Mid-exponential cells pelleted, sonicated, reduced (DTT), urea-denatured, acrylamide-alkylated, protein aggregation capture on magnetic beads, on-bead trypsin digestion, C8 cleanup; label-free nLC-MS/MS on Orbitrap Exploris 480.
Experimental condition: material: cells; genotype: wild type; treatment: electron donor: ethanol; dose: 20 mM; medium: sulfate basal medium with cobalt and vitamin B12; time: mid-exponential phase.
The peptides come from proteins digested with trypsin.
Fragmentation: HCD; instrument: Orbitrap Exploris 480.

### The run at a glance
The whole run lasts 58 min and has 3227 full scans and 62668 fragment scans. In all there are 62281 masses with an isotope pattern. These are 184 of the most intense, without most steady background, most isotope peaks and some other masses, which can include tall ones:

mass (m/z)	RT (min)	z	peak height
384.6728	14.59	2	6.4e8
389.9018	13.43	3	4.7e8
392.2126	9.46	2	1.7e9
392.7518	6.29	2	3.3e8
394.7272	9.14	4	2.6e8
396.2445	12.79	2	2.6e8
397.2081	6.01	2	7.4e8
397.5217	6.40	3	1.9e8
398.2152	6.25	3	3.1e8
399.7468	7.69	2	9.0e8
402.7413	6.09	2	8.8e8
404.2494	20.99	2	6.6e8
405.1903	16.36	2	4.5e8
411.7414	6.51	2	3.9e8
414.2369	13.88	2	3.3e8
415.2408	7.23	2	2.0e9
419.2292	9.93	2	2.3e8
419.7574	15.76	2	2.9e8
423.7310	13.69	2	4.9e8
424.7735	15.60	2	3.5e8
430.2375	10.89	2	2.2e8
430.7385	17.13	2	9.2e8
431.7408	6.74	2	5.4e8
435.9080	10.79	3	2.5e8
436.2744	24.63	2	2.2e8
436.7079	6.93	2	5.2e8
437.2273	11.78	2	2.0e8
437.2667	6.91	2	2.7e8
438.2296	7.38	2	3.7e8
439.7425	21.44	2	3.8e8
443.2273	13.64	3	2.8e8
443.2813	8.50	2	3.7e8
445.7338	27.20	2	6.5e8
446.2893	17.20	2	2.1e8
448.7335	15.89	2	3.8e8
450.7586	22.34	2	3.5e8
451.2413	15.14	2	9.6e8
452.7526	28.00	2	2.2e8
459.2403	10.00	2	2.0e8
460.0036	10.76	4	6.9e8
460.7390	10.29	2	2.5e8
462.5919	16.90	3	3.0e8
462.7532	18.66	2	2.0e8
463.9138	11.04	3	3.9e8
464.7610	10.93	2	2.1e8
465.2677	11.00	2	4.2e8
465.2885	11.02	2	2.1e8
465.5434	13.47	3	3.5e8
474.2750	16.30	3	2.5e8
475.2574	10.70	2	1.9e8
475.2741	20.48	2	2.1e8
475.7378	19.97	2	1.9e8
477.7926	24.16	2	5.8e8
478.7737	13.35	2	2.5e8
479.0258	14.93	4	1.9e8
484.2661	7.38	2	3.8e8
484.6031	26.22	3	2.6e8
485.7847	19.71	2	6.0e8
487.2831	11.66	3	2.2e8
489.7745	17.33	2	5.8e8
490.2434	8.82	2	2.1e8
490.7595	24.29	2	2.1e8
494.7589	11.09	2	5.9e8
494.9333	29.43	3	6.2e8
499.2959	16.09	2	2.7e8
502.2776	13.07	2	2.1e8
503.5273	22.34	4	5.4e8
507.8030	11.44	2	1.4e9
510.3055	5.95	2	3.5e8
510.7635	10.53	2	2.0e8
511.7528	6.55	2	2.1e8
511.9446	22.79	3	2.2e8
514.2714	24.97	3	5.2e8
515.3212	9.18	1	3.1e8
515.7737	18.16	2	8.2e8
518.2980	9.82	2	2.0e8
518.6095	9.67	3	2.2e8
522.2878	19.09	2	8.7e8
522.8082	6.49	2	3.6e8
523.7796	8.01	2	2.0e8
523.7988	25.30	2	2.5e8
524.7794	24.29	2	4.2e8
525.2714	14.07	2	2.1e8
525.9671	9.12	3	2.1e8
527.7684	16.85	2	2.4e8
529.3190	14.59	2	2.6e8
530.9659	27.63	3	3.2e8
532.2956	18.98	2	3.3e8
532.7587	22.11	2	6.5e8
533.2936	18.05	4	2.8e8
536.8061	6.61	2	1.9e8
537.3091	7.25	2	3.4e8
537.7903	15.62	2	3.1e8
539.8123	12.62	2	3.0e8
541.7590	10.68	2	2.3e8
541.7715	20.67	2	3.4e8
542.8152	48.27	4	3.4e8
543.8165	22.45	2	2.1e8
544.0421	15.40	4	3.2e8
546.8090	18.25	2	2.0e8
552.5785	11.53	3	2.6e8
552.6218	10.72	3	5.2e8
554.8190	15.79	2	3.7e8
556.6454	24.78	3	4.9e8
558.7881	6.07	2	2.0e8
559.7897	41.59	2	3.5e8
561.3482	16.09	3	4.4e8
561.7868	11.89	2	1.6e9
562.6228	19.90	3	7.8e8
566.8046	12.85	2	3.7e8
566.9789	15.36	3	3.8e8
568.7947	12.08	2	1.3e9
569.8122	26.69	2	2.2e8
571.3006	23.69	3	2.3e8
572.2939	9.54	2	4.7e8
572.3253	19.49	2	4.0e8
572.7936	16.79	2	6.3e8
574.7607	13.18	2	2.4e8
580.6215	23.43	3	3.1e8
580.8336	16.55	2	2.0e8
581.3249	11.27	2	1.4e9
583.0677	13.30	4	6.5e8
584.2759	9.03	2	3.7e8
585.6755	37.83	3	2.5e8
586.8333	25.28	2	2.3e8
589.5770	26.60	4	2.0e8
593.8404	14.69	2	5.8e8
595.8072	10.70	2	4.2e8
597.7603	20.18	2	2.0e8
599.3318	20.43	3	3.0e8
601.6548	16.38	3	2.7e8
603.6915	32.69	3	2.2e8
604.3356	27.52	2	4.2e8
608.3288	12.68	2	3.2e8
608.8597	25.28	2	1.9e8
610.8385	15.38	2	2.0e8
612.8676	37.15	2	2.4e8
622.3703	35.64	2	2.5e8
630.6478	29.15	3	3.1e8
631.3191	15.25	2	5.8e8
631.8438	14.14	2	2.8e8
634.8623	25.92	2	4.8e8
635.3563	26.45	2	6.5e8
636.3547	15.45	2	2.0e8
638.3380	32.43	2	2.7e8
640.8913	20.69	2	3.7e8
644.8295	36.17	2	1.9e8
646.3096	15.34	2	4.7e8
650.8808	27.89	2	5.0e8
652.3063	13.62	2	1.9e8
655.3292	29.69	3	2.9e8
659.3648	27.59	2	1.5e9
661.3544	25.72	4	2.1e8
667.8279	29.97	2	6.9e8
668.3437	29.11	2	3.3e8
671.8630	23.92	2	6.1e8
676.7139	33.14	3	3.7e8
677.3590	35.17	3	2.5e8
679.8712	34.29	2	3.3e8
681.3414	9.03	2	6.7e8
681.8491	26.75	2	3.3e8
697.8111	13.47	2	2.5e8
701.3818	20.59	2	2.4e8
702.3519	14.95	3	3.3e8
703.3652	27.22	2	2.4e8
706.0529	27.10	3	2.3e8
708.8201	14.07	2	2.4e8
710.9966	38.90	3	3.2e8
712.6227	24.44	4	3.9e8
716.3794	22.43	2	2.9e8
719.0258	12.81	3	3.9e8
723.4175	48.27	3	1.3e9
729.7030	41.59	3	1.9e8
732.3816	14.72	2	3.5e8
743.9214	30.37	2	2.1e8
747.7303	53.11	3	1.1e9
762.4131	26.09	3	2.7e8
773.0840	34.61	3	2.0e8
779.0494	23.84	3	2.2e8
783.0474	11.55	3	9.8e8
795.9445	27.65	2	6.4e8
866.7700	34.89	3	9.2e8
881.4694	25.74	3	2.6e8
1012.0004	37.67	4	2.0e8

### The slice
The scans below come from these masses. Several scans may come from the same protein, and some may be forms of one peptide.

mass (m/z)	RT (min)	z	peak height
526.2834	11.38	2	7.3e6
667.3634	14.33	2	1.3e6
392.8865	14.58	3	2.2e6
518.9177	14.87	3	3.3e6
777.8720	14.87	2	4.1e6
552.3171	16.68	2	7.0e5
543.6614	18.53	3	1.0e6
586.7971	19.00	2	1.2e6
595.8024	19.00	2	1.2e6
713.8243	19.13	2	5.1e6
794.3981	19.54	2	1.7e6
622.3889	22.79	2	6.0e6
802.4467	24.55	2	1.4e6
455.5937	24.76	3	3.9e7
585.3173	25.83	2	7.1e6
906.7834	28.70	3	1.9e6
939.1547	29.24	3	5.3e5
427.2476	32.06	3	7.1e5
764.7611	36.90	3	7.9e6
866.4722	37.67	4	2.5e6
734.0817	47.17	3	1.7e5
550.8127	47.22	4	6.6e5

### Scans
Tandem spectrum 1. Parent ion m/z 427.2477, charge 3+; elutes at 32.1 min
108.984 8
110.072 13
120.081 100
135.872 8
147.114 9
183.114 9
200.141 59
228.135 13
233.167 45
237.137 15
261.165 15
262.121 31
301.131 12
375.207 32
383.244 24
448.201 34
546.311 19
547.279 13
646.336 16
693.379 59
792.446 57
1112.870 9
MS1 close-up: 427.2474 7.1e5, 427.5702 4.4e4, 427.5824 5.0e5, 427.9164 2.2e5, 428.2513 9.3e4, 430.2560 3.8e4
Peaks accounted for: Imm-F 120.081 | y5 693.379 | internal NI-CO 200.141 | y6 792.446 | a2 233.167 | internal FYH 448.201 | b3 375.207 | internal FN 262.121 | y3 383.244 | y4 546.311 | internal HV 237.137 | b2 261.165 | Imm-H 110.072 | internal NI 228.135 | internal YH 301.131 | y1 147.114
Putative IDs:
- LFNIVFYHVK (prob. 99%)
Source protein: Serine hydroxymethyltransferase (glyA, A0A4P6HII6, Solidesulfovibrio carbinolicus)

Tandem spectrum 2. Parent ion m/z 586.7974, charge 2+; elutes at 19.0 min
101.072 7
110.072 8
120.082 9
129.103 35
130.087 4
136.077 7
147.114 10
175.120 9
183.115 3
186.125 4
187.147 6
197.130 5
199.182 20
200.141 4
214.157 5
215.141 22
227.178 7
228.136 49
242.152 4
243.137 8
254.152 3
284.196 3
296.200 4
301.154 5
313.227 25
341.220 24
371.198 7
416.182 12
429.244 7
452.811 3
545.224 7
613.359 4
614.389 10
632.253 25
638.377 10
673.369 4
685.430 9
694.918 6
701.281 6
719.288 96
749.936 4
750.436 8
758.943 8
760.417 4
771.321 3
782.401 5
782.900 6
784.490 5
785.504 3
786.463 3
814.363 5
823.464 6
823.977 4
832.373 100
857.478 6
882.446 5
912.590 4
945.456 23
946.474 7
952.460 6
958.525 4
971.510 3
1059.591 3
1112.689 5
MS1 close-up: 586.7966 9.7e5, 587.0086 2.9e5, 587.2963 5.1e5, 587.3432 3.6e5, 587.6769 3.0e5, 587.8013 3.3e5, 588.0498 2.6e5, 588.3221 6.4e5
Peaks accounted for: y8 832.373 | y7 719.288 | b3 228.136 | y1-H2O 129.103 | y6 632.253 | a4 313.227 | b4 341.220 | y9 945.456 | internal LI-CO 199.182 | y4 416.182 | y1 147.114 | y5 545.224 | internal LI 227.178 | y7-H2O 701.281 | y3 301.154 | y8-H2O 814.363 | y2-H2O 186.125 | y1-NH3 130.087 | a3 200.141 | internal GLI 284.196
Putative IDs:
- GGLILSSEDN[Ammonia-loss]GK (prob. 75%)
Source protein: Serine hydroxymethyltransferase (glyA, A0A4P6HII6, Solidesulfovibrio carbinolicus), if the peptide is right

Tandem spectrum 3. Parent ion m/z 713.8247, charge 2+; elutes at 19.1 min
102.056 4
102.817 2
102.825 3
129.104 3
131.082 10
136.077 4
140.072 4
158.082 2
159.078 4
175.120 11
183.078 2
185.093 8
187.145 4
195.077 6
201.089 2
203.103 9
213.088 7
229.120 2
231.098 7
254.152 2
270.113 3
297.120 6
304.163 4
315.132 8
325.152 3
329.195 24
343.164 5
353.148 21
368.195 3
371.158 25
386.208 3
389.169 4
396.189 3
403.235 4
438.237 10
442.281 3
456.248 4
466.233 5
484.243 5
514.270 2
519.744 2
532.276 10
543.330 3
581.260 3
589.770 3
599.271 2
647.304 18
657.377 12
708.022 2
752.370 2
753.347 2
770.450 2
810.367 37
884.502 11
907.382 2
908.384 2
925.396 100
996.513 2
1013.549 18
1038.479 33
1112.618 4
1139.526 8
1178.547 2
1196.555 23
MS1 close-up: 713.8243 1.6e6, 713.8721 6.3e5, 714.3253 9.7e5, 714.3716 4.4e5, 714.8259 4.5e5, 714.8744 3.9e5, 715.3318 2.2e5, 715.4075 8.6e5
Peaks accounted for: y7 925.396 | y6 810.367 | y8 1038.479 | b4-H2O 371.158 | y10 1196.555 | y5 647.304 | y1 175.120 | internal TG-CO 131.082 | y4 532.276 | a2 203.103 | y9 1139.526 | b2 231.098 | b2-H2O 213.088 | b5-H2O 484.243 | y3 403.235 | internal TG 159.078 | y2 304.163 | a1 102.056 | b4 389.169 | Imm-Y 136.077 | y10-H2O++ 589.770 | y3-NH3 386.208 | b3-H2O 270.113 | internal ID 229.120 | y10-H2O 1178.547 | b6-H2O 599.271 | y8++ 519.744 | y7-H2O 907.382 | y4-H2O 514.270
Putative IDs:
- ETGTIDYDEVER (prob. 99%)
Source protein: Serine hydroxymethyltransferase (glyA, A0A4P6HII6, Solidesulfovibrio carbinolicus)
Probable second peptide in the scan: EANVENINTIPGR [z=2] - b2 201.089 | b3 315.132 | y3 329.195 | y4 442.281 | y5 543.330 | y6 657.377 | y8 884.502 | y9 1013.549 | y10 1112.618

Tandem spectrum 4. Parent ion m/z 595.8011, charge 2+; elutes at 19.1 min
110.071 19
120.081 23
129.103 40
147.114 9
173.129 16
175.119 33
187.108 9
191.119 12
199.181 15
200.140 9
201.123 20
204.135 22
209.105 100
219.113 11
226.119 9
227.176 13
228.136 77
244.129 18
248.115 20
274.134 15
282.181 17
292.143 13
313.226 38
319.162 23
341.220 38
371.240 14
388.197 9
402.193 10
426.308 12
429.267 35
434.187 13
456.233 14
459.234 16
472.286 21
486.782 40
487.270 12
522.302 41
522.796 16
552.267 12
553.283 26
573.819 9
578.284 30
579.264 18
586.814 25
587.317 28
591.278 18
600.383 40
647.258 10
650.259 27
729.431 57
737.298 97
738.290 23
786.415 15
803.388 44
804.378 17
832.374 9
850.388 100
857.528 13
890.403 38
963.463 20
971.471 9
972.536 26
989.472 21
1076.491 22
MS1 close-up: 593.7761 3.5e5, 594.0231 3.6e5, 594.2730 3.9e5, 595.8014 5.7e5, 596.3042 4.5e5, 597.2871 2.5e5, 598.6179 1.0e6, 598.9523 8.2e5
Peaks accounted for: y8 850.388 | y7 737.298 | b3 228.136 | y1-H2O 129.103 | b4 341.220 | a4 313.226 | y6 650.259 | y3 319.162 | y2 204.135 | y9 963.463 | y4 434.187 | y2-NH3 187.108 | y8-H2O 832.374 | a3 200.140 | y1 147.114
Putative IDs:
- GGLILSSEDN[Deamidated]GK (prob. 99%)
Source protein: Serine hydroxymethyltransferase (glyA, A0A4P6HII6, Solidesulfovibrio carbinolicus)

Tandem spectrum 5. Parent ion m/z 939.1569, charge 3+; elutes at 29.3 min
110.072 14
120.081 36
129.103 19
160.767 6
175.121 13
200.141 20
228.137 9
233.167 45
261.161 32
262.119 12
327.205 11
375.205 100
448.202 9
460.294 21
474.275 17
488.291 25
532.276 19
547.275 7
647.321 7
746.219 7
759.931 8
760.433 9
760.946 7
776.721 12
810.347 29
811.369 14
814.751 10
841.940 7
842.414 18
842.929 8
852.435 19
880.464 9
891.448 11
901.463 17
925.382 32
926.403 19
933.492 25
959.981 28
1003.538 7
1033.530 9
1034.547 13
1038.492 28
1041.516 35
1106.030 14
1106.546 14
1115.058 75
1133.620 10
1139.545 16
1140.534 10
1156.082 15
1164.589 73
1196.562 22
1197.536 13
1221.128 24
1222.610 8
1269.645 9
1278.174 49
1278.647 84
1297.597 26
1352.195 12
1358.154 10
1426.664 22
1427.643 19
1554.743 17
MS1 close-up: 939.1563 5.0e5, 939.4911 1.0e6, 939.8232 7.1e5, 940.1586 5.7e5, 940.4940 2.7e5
Against scan 3, this peptide measures about 1388.81 Da heavier. Shared peaks include that scan's y1, y4, y7, y8, y9 and y10.
Peaks accounted for: b3 375.205 | y18++ 1115.058 | y19++ 1164.589 | y21++ 1278.174 | a2 233.167 | Imm-F 120.081 | y17++ 1041.516 | y7 925.382 | b2 261.161 | y8 1038.492 | y16++ 959.981 | y11 1297.597 | p-NH3+++ 933.492 | b4 488.291 | y20++ 1221.128 | y10 1196.562 | y12 1426.664 | a4 460.294 | internal NI-CO 200.141 | y4 532.276 | y21+++ 852.435 | internal FNIV 474.275 | y22+++ 901.463 | y13 1554.743 | y9 1139.545 | y19-NH3++ 1156.082 | y18-H2O++ 1106.030 | Imm-H 110.072 | y18-NH3++ 1106.546 | y1 175.121 | b8 1034.547 | internal FN 262.119 | y15++ 891.448 | internal NIV 327.205 | b9 1133.620 | internal FYH 448.202 | b7-NH3 880.464 | y21-NH3++ 1269.645 | b12++ isotope 760.433 | internal NI 228.137 | b12++ 759.931 | b17++ 1003.538
Putative IDs:
- LFNIVFYHVKKETGTIDYDEVER (prob. 99%)
Source protein: Serine hydroxymethyltransferase (glyA, A0A4P6HII6, Solidesulfovibrio carbinolicus)

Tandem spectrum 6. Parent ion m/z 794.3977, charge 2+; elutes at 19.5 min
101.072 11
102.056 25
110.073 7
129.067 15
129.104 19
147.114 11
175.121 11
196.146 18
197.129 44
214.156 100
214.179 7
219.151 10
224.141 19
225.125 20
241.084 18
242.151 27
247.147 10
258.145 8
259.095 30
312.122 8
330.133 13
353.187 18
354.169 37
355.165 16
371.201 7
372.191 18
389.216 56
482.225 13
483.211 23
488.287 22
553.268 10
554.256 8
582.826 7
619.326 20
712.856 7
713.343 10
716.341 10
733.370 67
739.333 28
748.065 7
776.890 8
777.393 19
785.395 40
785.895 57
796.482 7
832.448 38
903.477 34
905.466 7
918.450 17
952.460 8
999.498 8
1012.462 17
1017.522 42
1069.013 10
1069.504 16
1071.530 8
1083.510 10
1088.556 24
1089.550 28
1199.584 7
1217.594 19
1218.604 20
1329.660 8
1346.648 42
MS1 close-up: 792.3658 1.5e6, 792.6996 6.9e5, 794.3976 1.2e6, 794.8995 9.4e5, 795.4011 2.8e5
Peaks accounted for: a2 214.156 | y6 733.370 | p-H2O++ isotope 785.895 | y3 389.216 | y12 1346.648 | y9 1017.522 | p-H2O++ 785.395 | y7 832.448 | b3-NH3 354.169 | y8 903.477 | internal EE 259.095 | b7-NH3 739.333 | y10 isotope 1089.550 | b2 242.151 | Imm-E 102.056 | y10 1088.556 | b4-NH3 483.211 | y4 488.287 | b2-NH3 225.125 | y11 isotope 1218.604 | y5 619.326 | y1-H2O 129.104 | y11 1217.594 | b2-H2O 224.141 | b3-H2O 353.187 | internal EE-H2O 241.084 | y3-NH3 372.191 | internal EEA 330.133 | b4-H2O 482.225 | y1 147.114 | a1 101.072 | y6-NH3 716.341 | b5-H2O 553.268 | y2-NH3 258.145 | y10-NH3 1071.530 | internal EEA-H2O 312.122 | b11 1199.584
Putative IDs:
- QIEEANAVNMVNQK (prob. 99%)
Source protein: Uncharacterized protein (C3Y92_13510, A0A4P6HMC4, Solidesulfovibrio carbinolicus)

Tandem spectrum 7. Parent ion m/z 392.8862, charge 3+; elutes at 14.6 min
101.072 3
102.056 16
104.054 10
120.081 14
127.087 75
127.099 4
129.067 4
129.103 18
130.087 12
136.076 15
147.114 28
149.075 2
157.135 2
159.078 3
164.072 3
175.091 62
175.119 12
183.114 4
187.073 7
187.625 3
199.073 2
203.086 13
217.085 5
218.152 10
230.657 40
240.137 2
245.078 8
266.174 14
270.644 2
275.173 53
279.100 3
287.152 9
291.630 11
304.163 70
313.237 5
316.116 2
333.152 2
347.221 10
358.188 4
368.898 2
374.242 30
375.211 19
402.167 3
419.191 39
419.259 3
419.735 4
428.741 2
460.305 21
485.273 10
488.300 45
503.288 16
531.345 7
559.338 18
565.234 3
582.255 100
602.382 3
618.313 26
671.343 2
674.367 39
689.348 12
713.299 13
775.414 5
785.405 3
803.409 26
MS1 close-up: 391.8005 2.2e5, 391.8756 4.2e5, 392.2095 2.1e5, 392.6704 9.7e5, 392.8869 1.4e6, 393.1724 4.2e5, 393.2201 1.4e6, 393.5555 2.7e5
Peaks accounted for: y3 275.173 | b4 488.300 | b6 674.367 | y4 374.242 | y1 147.114 | b7 803.409 | y6 618.313 | a4 460.305 | b5 559.338 | y1-H2O 129.103 | Imm-E 102.056 | y5 503.288 | Imm-F 120.081 | y7 689.348 | y1-NH3 130.087 | y5-H2O 485.273 | y2 218.152 | a3 347.221 | b2-NH3 287.152 | a5 531.345 | a7 775.414 | b3-NH3 358.188 | b7-H2O 785.405 | y4++ 187.625 | internal ADE 316.116 | y7-H2O 671.343
Putative IDs:
- FRAIADEVGAK (prob. 99%)
Source protein: Serine hydroxymethyltransferase (glyA, A0A4P6HII6, Solidesulfovibrio carbinolicus)

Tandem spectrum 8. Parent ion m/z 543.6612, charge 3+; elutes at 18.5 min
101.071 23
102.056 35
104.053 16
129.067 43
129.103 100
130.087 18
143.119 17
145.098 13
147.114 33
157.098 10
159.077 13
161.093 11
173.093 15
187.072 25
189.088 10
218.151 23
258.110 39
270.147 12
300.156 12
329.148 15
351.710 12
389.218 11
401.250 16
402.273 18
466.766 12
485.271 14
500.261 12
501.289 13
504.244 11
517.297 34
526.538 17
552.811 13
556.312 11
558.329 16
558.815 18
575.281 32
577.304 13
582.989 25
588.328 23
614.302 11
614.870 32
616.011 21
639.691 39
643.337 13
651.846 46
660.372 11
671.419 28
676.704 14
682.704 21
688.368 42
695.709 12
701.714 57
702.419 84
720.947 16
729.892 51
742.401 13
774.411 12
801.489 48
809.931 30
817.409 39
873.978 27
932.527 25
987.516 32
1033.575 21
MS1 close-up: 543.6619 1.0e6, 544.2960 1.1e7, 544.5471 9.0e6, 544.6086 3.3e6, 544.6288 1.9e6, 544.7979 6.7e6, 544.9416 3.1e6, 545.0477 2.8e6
Peaks accounted for: y1-H2O 129.103 | Imm-E 102.056 | y1 147.114 | y12++ 614.870 | y13++ 671.419 | y2 218.151 | y1-NH3 130.087 | y11++ 558.329 | y14++ 720.947 | b3-H2O 270.147 | y7 660.372 | a2 161.093 | b2 189.088
Putative IDs:
- TSVLLLDKVGAKGEAK (prob. 90%)
Source protein: Uncharacterized protein (C3Y92_13510, A0A4P6HMC4, Solidesulfovibrio carbinolicus)

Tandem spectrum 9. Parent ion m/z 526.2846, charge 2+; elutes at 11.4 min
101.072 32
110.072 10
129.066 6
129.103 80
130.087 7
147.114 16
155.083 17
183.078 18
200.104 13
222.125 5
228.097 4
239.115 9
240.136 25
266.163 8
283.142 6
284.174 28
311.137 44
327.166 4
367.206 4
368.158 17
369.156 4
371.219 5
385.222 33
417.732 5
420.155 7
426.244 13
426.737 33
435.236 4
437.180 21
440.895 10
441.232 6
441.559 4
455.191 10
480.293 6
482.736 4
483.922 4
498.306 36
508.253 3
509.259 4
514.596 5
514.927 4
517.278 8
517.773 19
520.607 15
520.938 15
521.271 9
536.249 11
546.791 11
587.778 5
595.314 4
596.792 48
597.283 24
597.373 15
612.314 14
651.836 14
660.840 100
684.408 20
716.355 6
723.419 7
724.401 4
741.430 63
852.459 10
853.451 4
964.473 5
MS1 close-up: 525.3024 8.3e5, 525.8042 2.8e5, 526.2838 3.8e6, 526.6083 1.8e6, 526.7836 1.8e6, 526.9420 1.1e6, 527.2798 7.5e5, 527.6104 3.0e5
Peaks accounted for: y1-H2O 129.103 | y7 741.430 | b3 311.137 | y4 498.306 | y3 385.222 | y8-NH3++ 426.737 | Imm-Q 101.072 | y2 284.174 | b5-H2O 437.180 | y6 684.408 | p-NH3++ 517.773 | b2 183.078 | a2 155.083 | b4 368.158 | y1 147.114 | y5 597.373 | y8-H2O++ 426.244 | internal AQ 200.104 | b6-H2O 536.249 | Imm-H 110.072 | y8-NH3 852.459 | b5 455.191 | internal TH 239.115 | p-H2O++ 517.278 | y2-H2O 266.163 | y7-H2O 723.419 | y1-NH3 130.087 | y4-H2O 480.293 | a3 283.142 | y7++ 371.219 | y7-NH3 724.401
Putative IDs:
- [Gln->pyro-Glu]-QAQGSVLTHK (prob. 99%)
Source protein: Serine hydroxymethyltransferase (glyA, A0A4P6HII6, Solidesulfovibrio carbinolicus)

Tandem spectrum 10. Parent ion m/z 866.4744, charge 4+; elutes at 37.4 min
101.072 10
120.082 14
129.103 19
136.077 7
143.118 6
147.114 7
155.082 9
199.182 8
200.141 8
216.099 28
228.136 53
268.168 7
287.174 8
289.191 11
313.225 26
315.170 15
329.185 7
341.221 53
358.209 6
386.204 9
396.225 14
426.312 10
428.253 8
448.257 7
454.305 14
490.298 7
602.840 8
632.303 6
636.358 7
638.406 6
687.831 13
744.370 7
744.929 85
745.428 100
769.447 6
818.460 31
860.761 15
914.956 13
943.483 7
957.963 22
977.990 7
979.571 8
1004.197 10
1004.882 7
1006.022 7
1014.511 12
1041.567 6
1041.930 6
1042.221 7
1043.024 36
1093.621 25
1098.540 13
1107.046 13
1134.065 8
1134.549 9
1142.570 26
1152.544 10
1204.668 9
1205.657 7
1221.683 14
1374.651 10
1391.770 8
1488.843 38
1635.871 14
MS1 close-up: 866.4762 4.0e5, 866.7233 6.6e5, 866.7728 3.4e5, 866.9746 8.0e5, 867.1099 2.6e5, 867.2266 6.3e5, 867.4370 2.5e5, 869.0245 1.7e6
Against scan 4, this peptide measures about 2272.28 Da heavier. Recurring here: that scan's b3, b4 and y1.
Peaks accounted for: y15++ isotope 745.428 | y15++ 744.929 | b3 228.136 | b4 341.221 | y15 1488.843 | y16++ 818.460 | a4 313.225 | y11 1093.621 | y1-H2O 129.103 | y12 1221.683 | b5 454.305 | internal PGIQ 396.225 | Imm-F 120.082 | y3 289.191 | a5 426.312 | Imm-Q 101.072 | internal PG 155.082 | y12-NH3 1204.668 | a3 200.141 | y9 979.571 | internal GKT 287.174 | y12-NH3++ 602.840 | y14 1391.770 | internal PGI 268.168 | internal TLN 329.185 | y1 147.114 | y9++ 490.298 | y7 769.447 | y6 638.406 | y30+++ 1041.567
Putative IDs:
- GGLILSSEDNGKTLNSQIFPGIQGGPLMHVIAAK (prob. 90%)
Source protein: Serine hydroxymethyltransferase (glyA, A0A4P6HII6, Solidesulfovibrio carbinolicus)
Probable second peptide in the scan: SGAVAQGLSAINTYLGKNDADDYVR [z=3] - b3 216.099 | b4 315.170 | b5 386.204 | y10 1152.544

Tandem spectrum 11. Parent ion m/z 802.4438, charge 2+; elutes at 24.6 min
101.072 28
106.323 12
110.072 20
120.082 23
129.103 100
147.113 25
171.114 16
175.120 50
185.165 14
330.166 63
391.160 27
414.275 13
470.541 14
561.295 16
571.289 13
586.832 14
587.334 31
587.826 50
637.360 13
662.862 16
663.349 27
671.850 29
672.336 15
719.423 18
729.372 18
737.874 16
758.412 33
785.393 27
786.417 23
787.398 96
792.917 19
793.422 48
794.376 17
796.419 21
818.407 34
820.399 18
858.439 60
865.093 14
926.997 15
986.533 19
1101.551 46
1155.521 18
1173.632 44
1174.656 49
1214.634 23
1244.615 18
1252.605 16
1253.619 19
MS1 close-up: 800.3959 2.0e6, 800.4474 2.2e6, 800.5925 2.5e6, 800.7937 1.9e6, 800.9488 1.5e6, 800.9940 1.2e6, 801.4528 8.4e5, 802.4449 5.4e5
Peaks accounted for: nothing assigned
Putative IDs: no peptide assigned

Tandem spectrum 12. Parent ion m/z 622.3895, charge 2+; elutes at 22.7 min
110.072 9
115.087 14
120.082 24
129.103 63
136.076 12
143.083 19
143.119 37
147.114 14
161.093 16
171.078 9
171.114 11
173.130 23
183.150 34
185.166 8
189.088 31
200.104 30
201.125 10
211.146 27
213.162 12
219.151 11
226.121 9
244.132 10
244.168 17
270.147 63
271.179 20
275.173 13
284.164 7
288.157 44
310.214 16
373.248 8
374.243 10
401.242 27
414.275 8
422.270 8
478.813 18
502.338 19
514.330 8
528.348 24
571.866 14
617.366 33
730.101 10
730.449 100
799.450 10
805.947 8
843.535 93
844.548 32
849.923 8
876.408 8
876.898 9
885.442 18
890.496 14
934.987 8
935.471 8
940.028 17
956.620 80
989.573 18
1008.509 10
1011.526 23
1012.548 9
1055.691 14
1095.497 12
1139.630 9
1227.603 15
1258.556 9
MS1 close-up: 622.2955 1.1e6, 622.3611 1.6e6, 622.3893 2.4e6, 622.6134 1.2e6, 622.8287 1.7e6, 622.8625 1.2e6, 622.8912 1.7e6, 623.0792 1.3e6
Against scan 8, the neutral mass is about 385.20 Da lighter. Recurring here: scan 8's b2 and y1. Shifted by that mass, divided by the ion's charge: scan 8's y7 to 275.173 (y3 here), y12++ to 422.270 (y8++ here), y13++ to 478.813 (y9++ here), y14++ to 528.348 (y10++ here).
Peaks accounted for: y7 730.449 | y8 843.535 | y9 956.620 | b3-H2O 270.147 | y1-H2O 129.103 | b3 288.157 | y6 617.366 | b2 189.088 | b4 401.242 | y10++ 528.348 | y5 502.338 | y9++ 478.813 | a2 161.093 | y1 147.114 | y11++ 571.866 | y10 1055.691 | y3 275.173 | internal VL 213.162 | y4 374.243 | y2-NH3 201.125 | internal DK 244.132 | b2-H2O 171.078 | internal VL-CO 185.166 | y8++ 422.270 | b5 514.330 | a4 373.248
Putative IDs:
- TSVLLLDKVGAK (prob. 99%)
Source protein: Uncharacterized protein (C3Y92_13510, A0A4P6HMC4, Solidesulfovibrio carbinolicus)
Probable second peptide in the scan: AAGVPIVVAVNKIDKPDANPDRVK [z=4] - b2 143.083 | b3 200.104 | y7 799.450 | y9 1011.526 | y10 1139.630

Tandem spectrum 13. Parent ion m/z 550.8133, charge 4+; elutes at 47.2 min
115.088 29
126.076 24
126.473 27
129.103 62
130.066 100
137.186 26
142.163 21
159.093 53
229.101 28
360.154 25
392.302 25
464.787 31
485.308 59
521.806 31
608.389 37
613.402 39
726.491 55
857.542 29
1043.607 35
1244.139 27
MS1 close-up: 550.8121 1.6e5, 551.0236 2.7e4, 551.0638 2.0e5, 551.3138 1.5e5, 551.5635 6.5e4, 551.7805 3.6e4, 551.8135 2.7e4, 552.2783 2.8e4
Peaks accounted for: y1-H2O 129.103 | y4 485.308 | y6 726.491 | Imm-W 159.093 | y5 613.402 | y9++ 521.806 | y8++ 464.787 | a2 115.088 | y7 857.542
Putative IDs:
- AAMKGWWTLLNAMIKPLQK (prob. 90%)
Source protein: Uncharacterized protein (C3Y92_13510, A0A4P6HMC4, Solidesulfovibrio carbinolicus)

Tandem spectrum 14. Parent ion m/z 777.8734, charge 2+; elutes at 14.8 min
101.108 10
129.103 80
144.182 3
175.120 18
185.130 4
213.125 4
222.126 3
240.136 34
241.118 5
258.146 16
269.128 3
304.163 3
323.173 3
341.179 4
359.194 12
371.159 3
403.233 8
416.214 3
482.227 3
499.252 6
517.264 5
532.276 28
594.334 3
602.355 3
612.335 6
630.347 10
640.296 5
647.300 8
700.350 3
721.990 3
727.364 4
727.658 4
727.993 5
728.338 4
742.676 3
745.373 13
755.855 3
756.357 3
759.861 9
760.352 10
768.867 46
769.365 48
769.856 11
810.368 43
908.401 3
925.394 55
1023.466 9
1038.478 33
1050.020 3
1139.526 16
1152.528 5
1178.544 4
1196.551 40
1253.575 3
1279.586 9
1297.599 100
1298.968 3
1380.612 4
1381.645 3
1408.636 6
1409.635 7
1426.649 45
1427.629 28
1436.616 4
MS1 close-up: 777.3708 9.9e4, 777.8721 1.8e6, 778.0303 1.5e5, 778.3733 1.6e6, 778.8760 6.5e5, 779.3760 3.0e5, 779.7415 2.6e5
Relative to scan 3, the neutral mass is about 128.10 Da heavier. Shared peaks include scan 3's y3, y4, y5, y6, y7, y8, y9 and y10. Moved by the same mass: that scan's b2 to 359.194 (b3 here), b4 to 517.264 (b5 here).
Peaks accounted for: y11 1297.599 | y7 925.394 | p-NH3++ 769.365 | p-H2O++ 768.867 | y12 1426.649 | y6 810.368 | y10 1196.551 | b2-H2O 240.136 | y8 1038.478 | y4 532.276 | y1 175.120 | y9 1139.526 | b2 258.146 | b7 745.373 | b3 359.194 | a1 101.108 | b6 630.347 | b9 1023.466 | y11-H2O 1279.586 | y5 647.300 | y3 403.233 | y12-H2O isotope 1409.635 | b5-H2O 499.252 | y12-H2O 1408.636 | b6-H2O 612.335 | b10 1152.528 | b2-NH3 241.118 | b5 517.264 | y11-H2O++ 640.296 | b3-H2O 341.179 | b12 1380.612 | b7-H2O 727.364 | y10-H2O 1178.544 | b7-NH3 728.338 | y2 304.163 | a6 602.355 | b4 416.214
Putative IDs:
- KETGTIDYDEVER (prob. 99%)
Source protein: Serine hydroxymethyltransferase (glyA, A0A4P6HII6, Solidesulfovibrio carbinolicus)

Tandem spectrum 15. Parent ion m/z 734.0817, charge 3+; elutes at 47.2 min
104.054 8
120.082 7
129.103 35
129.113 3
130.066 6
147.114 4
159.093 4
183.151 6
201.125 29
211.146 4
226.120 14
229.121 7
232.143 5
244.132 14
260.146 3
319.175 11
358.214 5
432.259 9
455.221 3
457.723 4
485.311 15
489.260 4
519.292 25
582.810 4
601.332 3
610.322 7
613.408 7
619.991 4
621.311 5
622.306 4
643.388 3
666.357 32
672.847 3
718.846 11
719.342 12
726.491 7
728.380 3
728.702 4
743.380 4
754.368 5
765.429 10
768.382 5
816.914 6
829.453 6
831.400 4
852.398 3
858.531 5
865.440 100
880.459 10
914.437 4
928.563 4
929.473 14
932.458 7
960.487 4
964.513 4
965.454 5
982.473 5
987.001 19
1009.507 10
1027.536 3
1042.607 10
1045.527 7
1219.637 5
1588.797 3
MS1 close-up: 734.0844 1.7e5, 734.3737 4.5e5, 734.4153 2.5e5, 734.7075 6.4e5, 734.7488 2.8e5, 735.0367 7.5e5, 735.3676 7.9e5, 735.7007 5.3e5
The same neutral mass as scan 13, at another charge and at about the same time. The peaks in common include scan 13's y4, y5 and y6.
Peaks accounted for: y1-H2O 129.103 | y4 485.311 | y9 1042.607 | Imm-M 104.054 | b8 932.458 | y6 726.491 | b9 1045.527 | y5 613.408 | y8 928.563 | y1 147.114 | b7 831.400 | Imm-W 159.093 | b8-H2O++ 457.723 | b8-H2O 914.437 | b9-H2O 1027.536
Putative IDs:
- AAMKGWWTLLNAMIKPLQK (prob. 90%)
Source protein: Uncharacterized protein (C3Y92_13510, A0A4P6HMC4, Solidesulfovibrio carbinolicus)

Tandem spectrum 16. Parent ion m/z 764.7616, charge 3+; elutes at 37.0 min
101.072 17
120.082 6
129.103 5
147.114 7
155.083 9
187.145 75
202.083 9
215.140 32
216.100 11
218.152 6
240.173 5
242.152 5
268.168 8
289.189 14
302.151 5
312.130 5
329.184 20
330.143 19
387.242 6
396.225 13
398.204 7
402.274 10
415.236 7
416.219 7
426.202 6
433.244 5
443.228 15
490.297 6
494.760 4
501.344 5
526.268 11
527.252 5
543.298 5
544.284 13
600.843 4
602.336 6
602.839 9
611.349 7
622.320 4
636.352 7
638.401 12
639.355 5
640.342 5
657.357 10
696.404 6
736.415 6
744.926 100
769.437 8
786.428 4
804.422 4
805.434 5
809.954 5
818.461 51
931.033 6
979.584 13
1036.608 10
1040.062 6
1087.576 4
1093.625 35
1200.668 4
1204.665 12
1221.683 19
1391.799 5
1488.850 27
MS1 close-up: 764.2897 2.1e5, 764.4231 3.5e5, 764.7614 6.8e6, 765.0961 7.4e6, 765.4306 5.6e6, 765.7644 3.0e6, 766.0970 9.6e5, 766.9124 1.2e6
Against scan 10, this peptide measures about 1170.61 Da lighter. Recurring here: scan 10's y9, y9++, y11, y12, y14, y15, y15++ and y16++.
Peaks accounted for: y15++ 744.926 | a2 187.145 | y16++ 818.461 | y11 1093.625 | b2 215.140 | y15 1488.850 | b3 329.184 | internal NSQ 330.143 | y12 1221.683 | Imm-Q 101.072 | internal LNSQ 443.228 | y3 289.189 | b5 544.284 | y9 979.584 | internal PGIQ 396.225 | y12-NH3 1204.665 | y6 638.401 | internal SQ 216.100 | b5-H2O 526.268 | y4 402.274 | y10 1036.608 | b6 657.357 | y12-NH3++ 602.839 | internal NS 202.083 | internal PG 155.083 | internal PGI 268.168 | y7 769.437 | internal IFPG 415.236 | y12++ 611.349 | y1 147.114 | b4 416.219 | b4-H2O 398.204 | y15-NH3++ 736.415 | y14++ 696.404 | y2 218.152 | Imm-F 120.082 | y9++ 490.297 | b5-NH3 527.252 | y14 1391.799 | y5 501.344 | internal QI 242.152 | b6-NH3 640.342 | y1-H2O 129.103 | y16-NH3++ 809.954 | internal FPG 302.151 | b6-H2O 639.355 | b7 804.422 | b7-H2O 786.428
Putative IDs:
- TLNSQIFPGIQGGPLMHVIAAK (prob. 99%)
Source protein: Serine hydroxymethyltransferase (glyA, A0A4P6HII6, Solidesulfovibrio carbinolicus)

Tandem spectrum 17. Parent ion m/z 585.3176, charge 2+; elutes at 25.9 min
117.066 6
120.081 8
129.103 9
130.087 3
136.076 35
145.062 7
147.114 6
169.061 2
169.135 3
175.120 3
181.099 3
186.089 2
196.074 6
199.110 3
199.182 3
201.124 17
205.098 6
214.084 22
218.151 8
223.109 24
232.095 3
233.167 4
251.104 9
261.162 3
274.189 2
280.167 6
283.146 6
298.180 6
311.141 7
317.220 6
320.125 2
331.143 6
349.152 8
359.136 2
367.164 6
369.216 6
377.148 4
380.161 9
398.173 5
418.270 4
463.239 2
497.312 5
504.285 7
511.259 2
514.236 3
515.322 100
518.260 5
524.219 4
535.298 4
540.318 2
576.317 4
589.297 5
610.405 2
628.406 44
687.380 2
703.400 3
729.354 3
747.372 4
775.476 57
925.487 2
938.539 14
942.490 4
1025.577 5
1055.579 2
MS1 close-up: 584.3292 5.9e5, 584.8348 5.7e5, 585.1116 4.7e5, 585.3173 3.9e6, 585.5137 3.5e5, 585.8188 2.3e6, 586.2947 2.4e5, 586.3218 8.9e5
Peaks accounted for: y5 515.322 | y7 775.476 | y6 628.406 | Imm-Y 136.076 | internal SY-CO 223.109 | b3-H2O 214.084 | y2-NH3 201.124 | y8 938.539 | internal SY 251.104 | internal SYF-H2O 380.161 | y1-H2O 129.103 | y2 218.151 | Imm-F 120.081 | b2 145.062 | y9-H2O++ 504.285 | internal YF 311.141 | internal PTV 298.180 | y3 317.220 | internal PTVA 369.216 | internal PTV-H2O 280.167 | internal YF-CO 283.146 | y1 147.114 | a2 117.066 | y9 1025.577 | internal SYF 398.173 | y5-H2O 497.312 | p-H2O++ 576.317 | b4-H2O 377.148 | y4 418.270 | internal FI-CO 233.167 | b5-H2O 524.219 | internal PT 199.110 | b3 232.095 | internal PT-H2O 181.099 | internal FI 261.162 | y1-NH3 130.087 | internal SYFI 511.259
Putative IDs:
- GSSYFIPTVAK (prob. 99%)
Source protein: Uncharacterized protein (C3Y92_13510, A0A4P6HMC4, Solidesulfovibrio carbinolicus)

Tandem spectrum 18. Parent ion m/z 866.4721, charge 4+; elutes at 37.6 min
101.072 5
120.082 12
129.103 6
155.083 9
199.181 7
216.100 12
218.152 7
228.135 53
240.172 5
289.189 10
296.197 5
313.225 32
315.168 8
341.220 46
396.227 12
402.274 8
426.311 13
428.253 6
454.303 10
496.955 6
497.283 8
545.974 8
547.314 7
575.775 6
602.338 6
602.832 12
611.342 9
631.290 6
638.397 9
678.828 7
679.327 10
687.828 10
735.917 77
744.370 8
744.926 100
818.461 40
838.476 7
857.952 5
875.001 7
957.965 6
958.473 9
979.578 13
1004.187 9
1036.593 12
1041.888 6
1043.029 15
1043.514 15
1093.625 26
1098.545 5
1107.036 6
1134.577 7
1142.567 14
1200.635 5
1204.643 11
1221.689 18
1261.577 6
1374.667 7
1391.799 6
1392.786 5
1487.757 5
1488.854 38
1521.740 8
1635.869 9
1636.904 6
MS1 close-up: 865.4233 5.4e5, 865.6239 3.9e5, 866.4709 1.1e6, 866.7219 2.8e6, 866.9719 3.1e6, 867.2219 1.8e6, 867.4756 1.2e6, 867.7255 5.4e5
The same precursor as scan 10 and at about the same time. Recurring here: that scan's y6, y9, y11, y12, y14, y15, y15++ and y16++.
Peaks accounted for: y15++ 744.926 | b3 228.135 | b4 341.220 | y16++ 818.461 | y15 1488.854 | a4 313.225 | y11 1093.625 | y12 1221.689 | b11 1043.514 | a5 426.311 | y9 979.578 | internal SQ 216.100 | internal PGIQ 396.227 | y10 1036.593 | Imm-F 120.082 | y12-NH3++ 602.832 | y12-NH3 1204.643 | b5 454.303 | y3 289.189 | internal PG 155.083 | y6 638.397 | y12++ 611.342 | y4 402.274 | internal LNS 315.168 | y16+++ 545.974 | y11++ 547.314 | y2 218.152 | y17++ 875.001 | y1-H2O 129.103 | y15+++ 496.955 | y14 1391.799 | b17++ 857.952 | Imm-Q 101.072
Putative IDs:
- GGLILSSEDNGKTLNSQIFPGIQGGPLMHVIAAK (prob. 90%)
Source protein: Serine hydroxymethyltransferase (glyA, A0A4P6HII6, Solidesulfovibrio carbinolicus)

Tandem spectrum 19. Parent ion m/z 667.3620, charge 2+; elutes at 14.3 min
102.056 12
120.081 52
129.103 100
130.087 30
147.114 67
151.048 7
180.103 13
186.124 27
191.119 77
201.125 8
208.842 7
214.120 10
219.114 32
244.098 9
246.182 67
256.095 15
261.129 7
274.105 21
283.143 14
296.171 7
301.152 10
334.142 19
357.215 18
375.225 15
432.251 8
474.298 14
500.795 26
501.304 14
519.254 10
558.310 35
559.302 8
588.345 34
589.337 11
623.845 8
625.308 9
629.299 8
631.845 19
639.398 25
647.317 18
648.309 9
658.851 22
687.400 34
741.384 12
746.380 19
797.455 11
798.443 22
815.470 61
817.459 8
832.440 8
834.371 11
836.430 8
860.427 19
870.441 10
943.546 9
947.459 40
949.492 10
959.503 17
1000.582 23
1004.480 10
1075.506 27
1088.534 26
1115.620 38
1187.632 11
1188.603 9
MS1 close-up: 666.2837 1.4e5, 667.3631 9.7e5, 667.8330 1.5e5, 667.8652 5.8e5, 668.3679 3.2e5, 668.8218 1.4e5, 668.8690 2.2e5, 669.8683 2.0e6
Peaks accounted for: y1-H2O 129.103 | a2 191.119 | y2 246.182 | y1 147.114 | y7 815.470 | Imm-F 120.081 | y10 1115.620 | y10++ 558.310 | y6 687.400 | y5 588.345 | b2 219.114 | y1-NH3 130.087 | internal GK 186.124 | y9++ 500.795 | b10 1088.534 | y9 1000.582 | p-NH3++ 658.851 | y7-NH3 798.443 | b7 746.380 | b8 860.427 | y11++ 631.845 | b3 334.142 | b6 647.317 | y3-H2O 357.215 | b9 959.503 | y3 375.225 | y4 474.298 | Imm-E 102.056 | y7-H2O 797.455 | internal VN 214.120 | internal DGK 301.152 | b5 519.254 | y8 943.546 | b6-H2O 629.299 | a8 832.440
Putative IDs:
- AFDGKQVNVEVK (prob. 99%)
Source protein: Uncharacterized protein (C3Y92_13510, A0A4P6HMC4, Solidesulfovibrio carbinolicus)

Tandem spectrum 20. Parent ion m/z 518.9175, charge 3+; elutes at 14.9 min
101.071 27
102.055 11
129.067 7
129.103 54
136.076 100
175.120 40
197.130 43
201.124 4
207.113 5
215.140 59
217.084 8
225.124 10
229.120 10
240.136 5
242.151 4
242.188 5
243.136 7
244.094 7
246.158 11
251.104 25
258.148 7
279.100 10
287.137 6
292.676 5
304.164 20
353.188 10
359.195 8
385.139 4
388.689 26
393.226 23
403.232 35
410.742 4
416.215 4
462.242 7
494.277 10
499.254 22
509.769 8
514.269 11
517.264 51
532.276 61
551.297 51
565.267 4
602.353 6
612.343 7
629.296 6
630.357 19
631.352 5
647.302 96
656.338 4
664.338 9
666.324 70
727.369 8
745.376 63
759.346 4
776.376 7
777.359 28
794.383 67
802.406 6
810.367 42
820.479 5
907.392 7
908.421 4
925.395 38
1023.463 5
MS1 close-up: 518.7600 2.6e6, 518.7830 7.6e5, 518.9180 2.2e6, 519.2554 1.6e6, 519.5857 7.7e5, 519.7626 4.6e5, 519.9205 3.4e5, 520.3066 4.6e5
Same neutral mass as scan 14, at another charge and at about the same time. Recurring here: that scan's b9, y1, y2, y3, y4, y5, y6 and y7.
Peaks accounted for: Imm-Y 136.076 | y5 647.302 | b7 745.376 | y4 532.276 | internal TI 215.140 | b5 517.264 | internal TI-H2O 197.130 | y6 810.367 | y1 175.120 | y7 925.395 | y3 403.232 | internal DY-CO 251.104 | b5-H2O 499.254 | y2 304.164 | Imm-E 102.055 | y4-H2O 514.269 | internal DY 279.100 | internal ID 229.120 | b3 359.195 | b7-H2O 727.369 | y7-H2O 907.392 | b2 258.148 | b6-H2O 612.343 | y2-NH3 287.137 | y5-H2O 629.296 | b2-H2O 240.136 | b9 1023.463 | internal ID-CO 201.124 | b4 416.215
Putative IDs:
- KETGTIDYDEVER (prob. 99%)
Source protein: Serine hydroxymethyltransferase (glyA, A0A4P6HII6, Solidesulfovibrio carbinolicus)

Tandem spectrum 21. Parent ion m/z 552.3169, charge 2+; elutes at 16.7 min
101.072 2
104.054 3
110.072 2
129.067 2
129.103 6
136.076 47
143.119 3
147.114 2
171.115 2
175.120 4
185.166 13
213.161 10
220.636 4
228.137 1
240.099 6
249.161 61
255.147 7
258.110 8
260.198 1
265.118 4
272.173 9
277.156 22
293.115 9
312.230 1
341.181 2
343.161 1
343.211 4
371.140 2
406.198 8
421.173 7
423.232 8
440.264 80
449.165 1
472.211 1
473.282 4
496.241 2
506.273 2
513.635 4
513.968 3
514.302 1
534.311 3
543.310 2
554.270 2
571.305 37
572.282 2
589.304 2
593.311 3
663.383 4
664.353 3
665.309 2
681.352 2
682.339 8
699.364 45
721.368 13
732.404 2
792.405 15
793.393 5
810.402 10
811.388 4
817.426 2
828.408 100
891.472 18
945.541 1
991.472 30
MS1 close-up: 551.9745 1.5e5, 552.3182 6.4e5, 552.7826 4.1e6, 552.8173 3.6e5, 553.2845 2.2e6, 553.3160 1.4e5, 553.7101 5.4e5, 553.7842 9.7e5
Peaks accounted for: Imm-Y 136.076 | y9 891.472 | y8 792.405 | a2 185.166 | y7 721.368 | b2 213.161 | y2 272.173 | y2-NH3 255.147 | y1 175.120 | y5 593.311 | p-H2O++ 543.310 | y4 506.273 | b3 312.230 | internal VAG 228.137
Putative IDs:
- VIVAGASAYPR (prob. 98%)
Source protein: Serine hydroxymethyltransferase (glyA, A0A4P6HII6, Solidesulfovibrio carbinolicus)
Probable second peptide in the scan: LYEQMPAPR [z=2] - b2 277.156 | y3 343.211 | b3 406.198 | y4 440.264 | y5 571.305 | y6 699.364 | y7 828.408 | y8 991.472

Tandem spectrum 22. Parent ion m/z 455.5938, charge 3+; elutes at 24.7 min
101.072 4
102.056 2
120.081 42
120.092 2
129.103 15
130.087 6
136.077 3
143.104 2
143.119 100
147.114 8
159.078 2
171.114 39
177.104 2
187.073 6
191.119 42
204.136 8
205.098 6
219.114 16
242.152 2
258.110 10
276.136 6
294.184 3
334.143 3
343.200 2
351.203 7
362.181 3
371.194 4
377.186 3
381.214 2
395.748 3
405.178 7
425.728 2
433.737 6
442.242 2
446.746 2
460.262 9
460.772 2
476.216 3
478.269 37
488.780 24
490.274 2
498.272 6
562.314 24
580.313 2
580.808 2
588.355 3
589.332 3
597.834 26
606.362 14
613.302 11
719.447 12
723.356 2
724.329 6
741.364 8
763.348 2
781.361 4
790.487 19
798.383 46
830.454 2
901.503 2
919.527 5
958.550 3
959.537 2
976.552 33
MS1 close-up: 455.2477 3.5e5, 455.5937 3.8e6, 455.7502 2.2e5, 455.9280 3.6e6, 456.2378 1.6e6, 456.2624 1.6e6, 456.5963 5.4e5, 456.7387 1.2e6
Peaks accounted for: a2 143.119 | internal AF-CO 191.119 | Imm-F 120.081 | b2 171.114 | y4 478.269 | y9 976.552 | y11++ 597.834 | y10++ 562.314 | y9++ 488.780 | y7 790.487 | internal AF 219.114 | y1-H2O 129.103 | y5 606.362 | y6 719.447 | internal GEA 258.110 | y1 147.114 | internal AFGE 405.178 | internal AFG 276.136 | internal GE 187.073 | y1-NH3 130.087 | internal FG 205.098 | y8 919.527 | internal GEAL 371.194 | y7++ 395.748 | internal FGE 334.143 | y2 294.184 | y5-H2O 588.355 | y9-H2O 958.550 | internal GE-CO 159.078 | b3 242.152 | Imm-E 102.056 | y3 381.214 | internal FG-CO 177.104
Putative IDs:
- AVAFGEALKPSFK (prob. 99%)
Source protein: Serine hydroxymethyltransferase (glyA, A0A4P6HII6, Solidesulfovibrio carbinolicus)
Probable second peptide in the scan: LGQDFFGK [z=2] - y2 204.136 | y3 351.203 | y4 498.272 | y5 613.302 | y6 741.364 | y7 798.383

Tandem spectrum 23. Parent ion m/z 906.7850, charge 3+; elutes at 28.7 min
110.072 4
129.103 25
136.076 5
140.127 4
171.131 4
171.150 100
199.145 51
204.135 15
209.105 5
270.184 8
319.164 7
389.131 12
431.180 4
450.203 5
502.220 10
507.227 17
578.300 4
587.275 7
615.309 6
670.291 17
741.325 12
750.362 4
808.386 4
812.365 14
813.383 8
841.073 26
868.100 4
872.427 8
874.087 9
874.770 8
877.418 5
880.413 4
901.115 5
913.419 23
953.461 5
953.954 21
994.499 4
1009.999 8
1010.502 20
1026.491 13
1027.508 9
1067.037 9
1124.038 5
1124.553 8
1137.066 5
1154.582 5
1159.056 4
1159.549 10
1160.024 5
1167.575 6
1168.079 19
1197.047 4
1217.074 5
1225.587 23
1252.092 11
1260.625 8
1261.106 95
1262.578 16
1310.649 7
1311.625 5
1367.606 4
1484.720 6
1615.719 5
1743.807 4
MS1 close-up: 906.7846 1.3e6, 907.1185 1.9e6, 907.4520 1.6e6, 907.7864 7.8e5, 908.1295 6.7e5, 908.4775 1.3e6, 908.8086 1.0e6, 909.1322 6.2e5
Peaks accounted for: a2 171.150 | b2 199.145 | y1-H2O 129.103 | y9 913.419 | y5 507.227 | y6 670.291 | y2 204.135 | y8 812.365 | y10 1026.491 | internal ADSD 389.131 | y7 741.325 | y23-NH3++ 1252.092 | y21-NH3++ isotope 1159.549 | y23++ 1260.625 | y18++ 1009.999 | b3 270.184 | b6 587.275 | y3 319.164 | y21++ 1167.575 | y11 1154.582 | y17++ 953.461 | y20++ 1124.038 | y4 450.203 | p-NH3+++ 901.115 | Imm-Y 136.076 | y21-NH3++ 1159.056 | y14++ 750.362 | internal DSDI 431.180
Putative IDs:
- VVADSDILYKDETDKLTAAYGMDGK (prob. 99%)
Source protein: Uncharacterized protein (C3Y92_13510, A0A4P6HMC4, Solidesulfovibrio carbinolicus)

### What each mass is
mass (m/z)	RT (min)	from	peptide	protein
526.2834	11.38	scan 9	[Gln->pyro-Glu]-QAQGSVLTHK	glyA
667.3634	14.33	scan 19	AFDGKQVNVEVK	Uncharacterized protein (A0A4P6HMC4)
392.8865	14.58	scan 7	FRAIADEVGAK	glyA
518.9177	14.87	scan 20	KETGTIDYDEVER	glyA
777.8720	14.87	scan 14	KETGTIDYDEVER	glyA
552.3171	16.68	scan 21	VIVAGASAYPR	glyA
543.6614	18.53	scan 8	TSVLLLDKVGAKGEAK	Uncharacterized protein (A0A4P6HMC4)
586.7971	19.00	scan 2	GGLILSSEDN[Ammonia-loss]GK (uncertain)	glyA, if the peptide is right
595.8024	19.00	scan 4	GGLILSSEDN[Deamidated]GK	glyA
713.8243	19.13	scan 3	ETGTIDYDEVER	glyA
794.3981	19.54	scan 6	QIEEANAVNMVNQK	Uncharacterized protein (A0A4P6HMC4)
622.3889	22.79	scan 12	TSVLLLDKVGAK	Uncharacterized protein (A0A4P6HMC4)
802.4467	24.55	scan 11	not assigned	-
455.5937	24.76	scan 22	AVAFGEALKPSFK	glyA
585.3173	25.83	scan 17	GSSYFIPTVAK	Uncharacterized protein (A0A4P6HMC4)
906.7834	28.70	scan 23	VVADSDILYKDETDKLTAAYGMDGK	Uncharacterized protein (A0A4P6HMC4)
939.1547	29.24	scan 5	LFNIVFYHVKKETGTIDYDEVER	glyA
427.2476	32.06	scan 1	LFNIVFYHVK	glyA
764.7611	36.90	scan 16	TLNSQIFPGIQGGPLMHVIAAK	glyA
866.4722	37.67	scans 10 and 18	GGLILSSEDNGKTLNSQIFPGIQGGPLMHVIAAK	glyA
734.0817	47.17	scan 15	AAMKGWWTLLNAMIKPLQK	Uncharacterized protein (A0A4P6HMC4)
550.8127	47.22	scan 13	AAMKGWWTLLNAMIKPLQK	Uncharacterized protein (A0A4P6HMC4)

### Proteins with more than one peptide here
- Scans 1, 3, 4, 5, 7, 9, 10, 14, 16, 18, 20, 21 and 22: 11 peptides of Serine hydroxymethyltransferase (glyA, A0A4P6HII6, Solidesulfovibrio carbinolicus). These scans cover residues 41-50, 135-157, 166-176, 183-193 and 233-279 of its 412 residues. Scan 2 may belong here too.
- Scans 6, 8, 12, 13, 15, 17, 19 and 23: 7 peptides of Uncharacterized protein (C3Y92_13510, A0A4P6HMC4, Solidesulfovibrio carbinolicus). These scans cover residues 51-61, 65-76, 85-100, 117-160 and 163-176 of its 237 residues.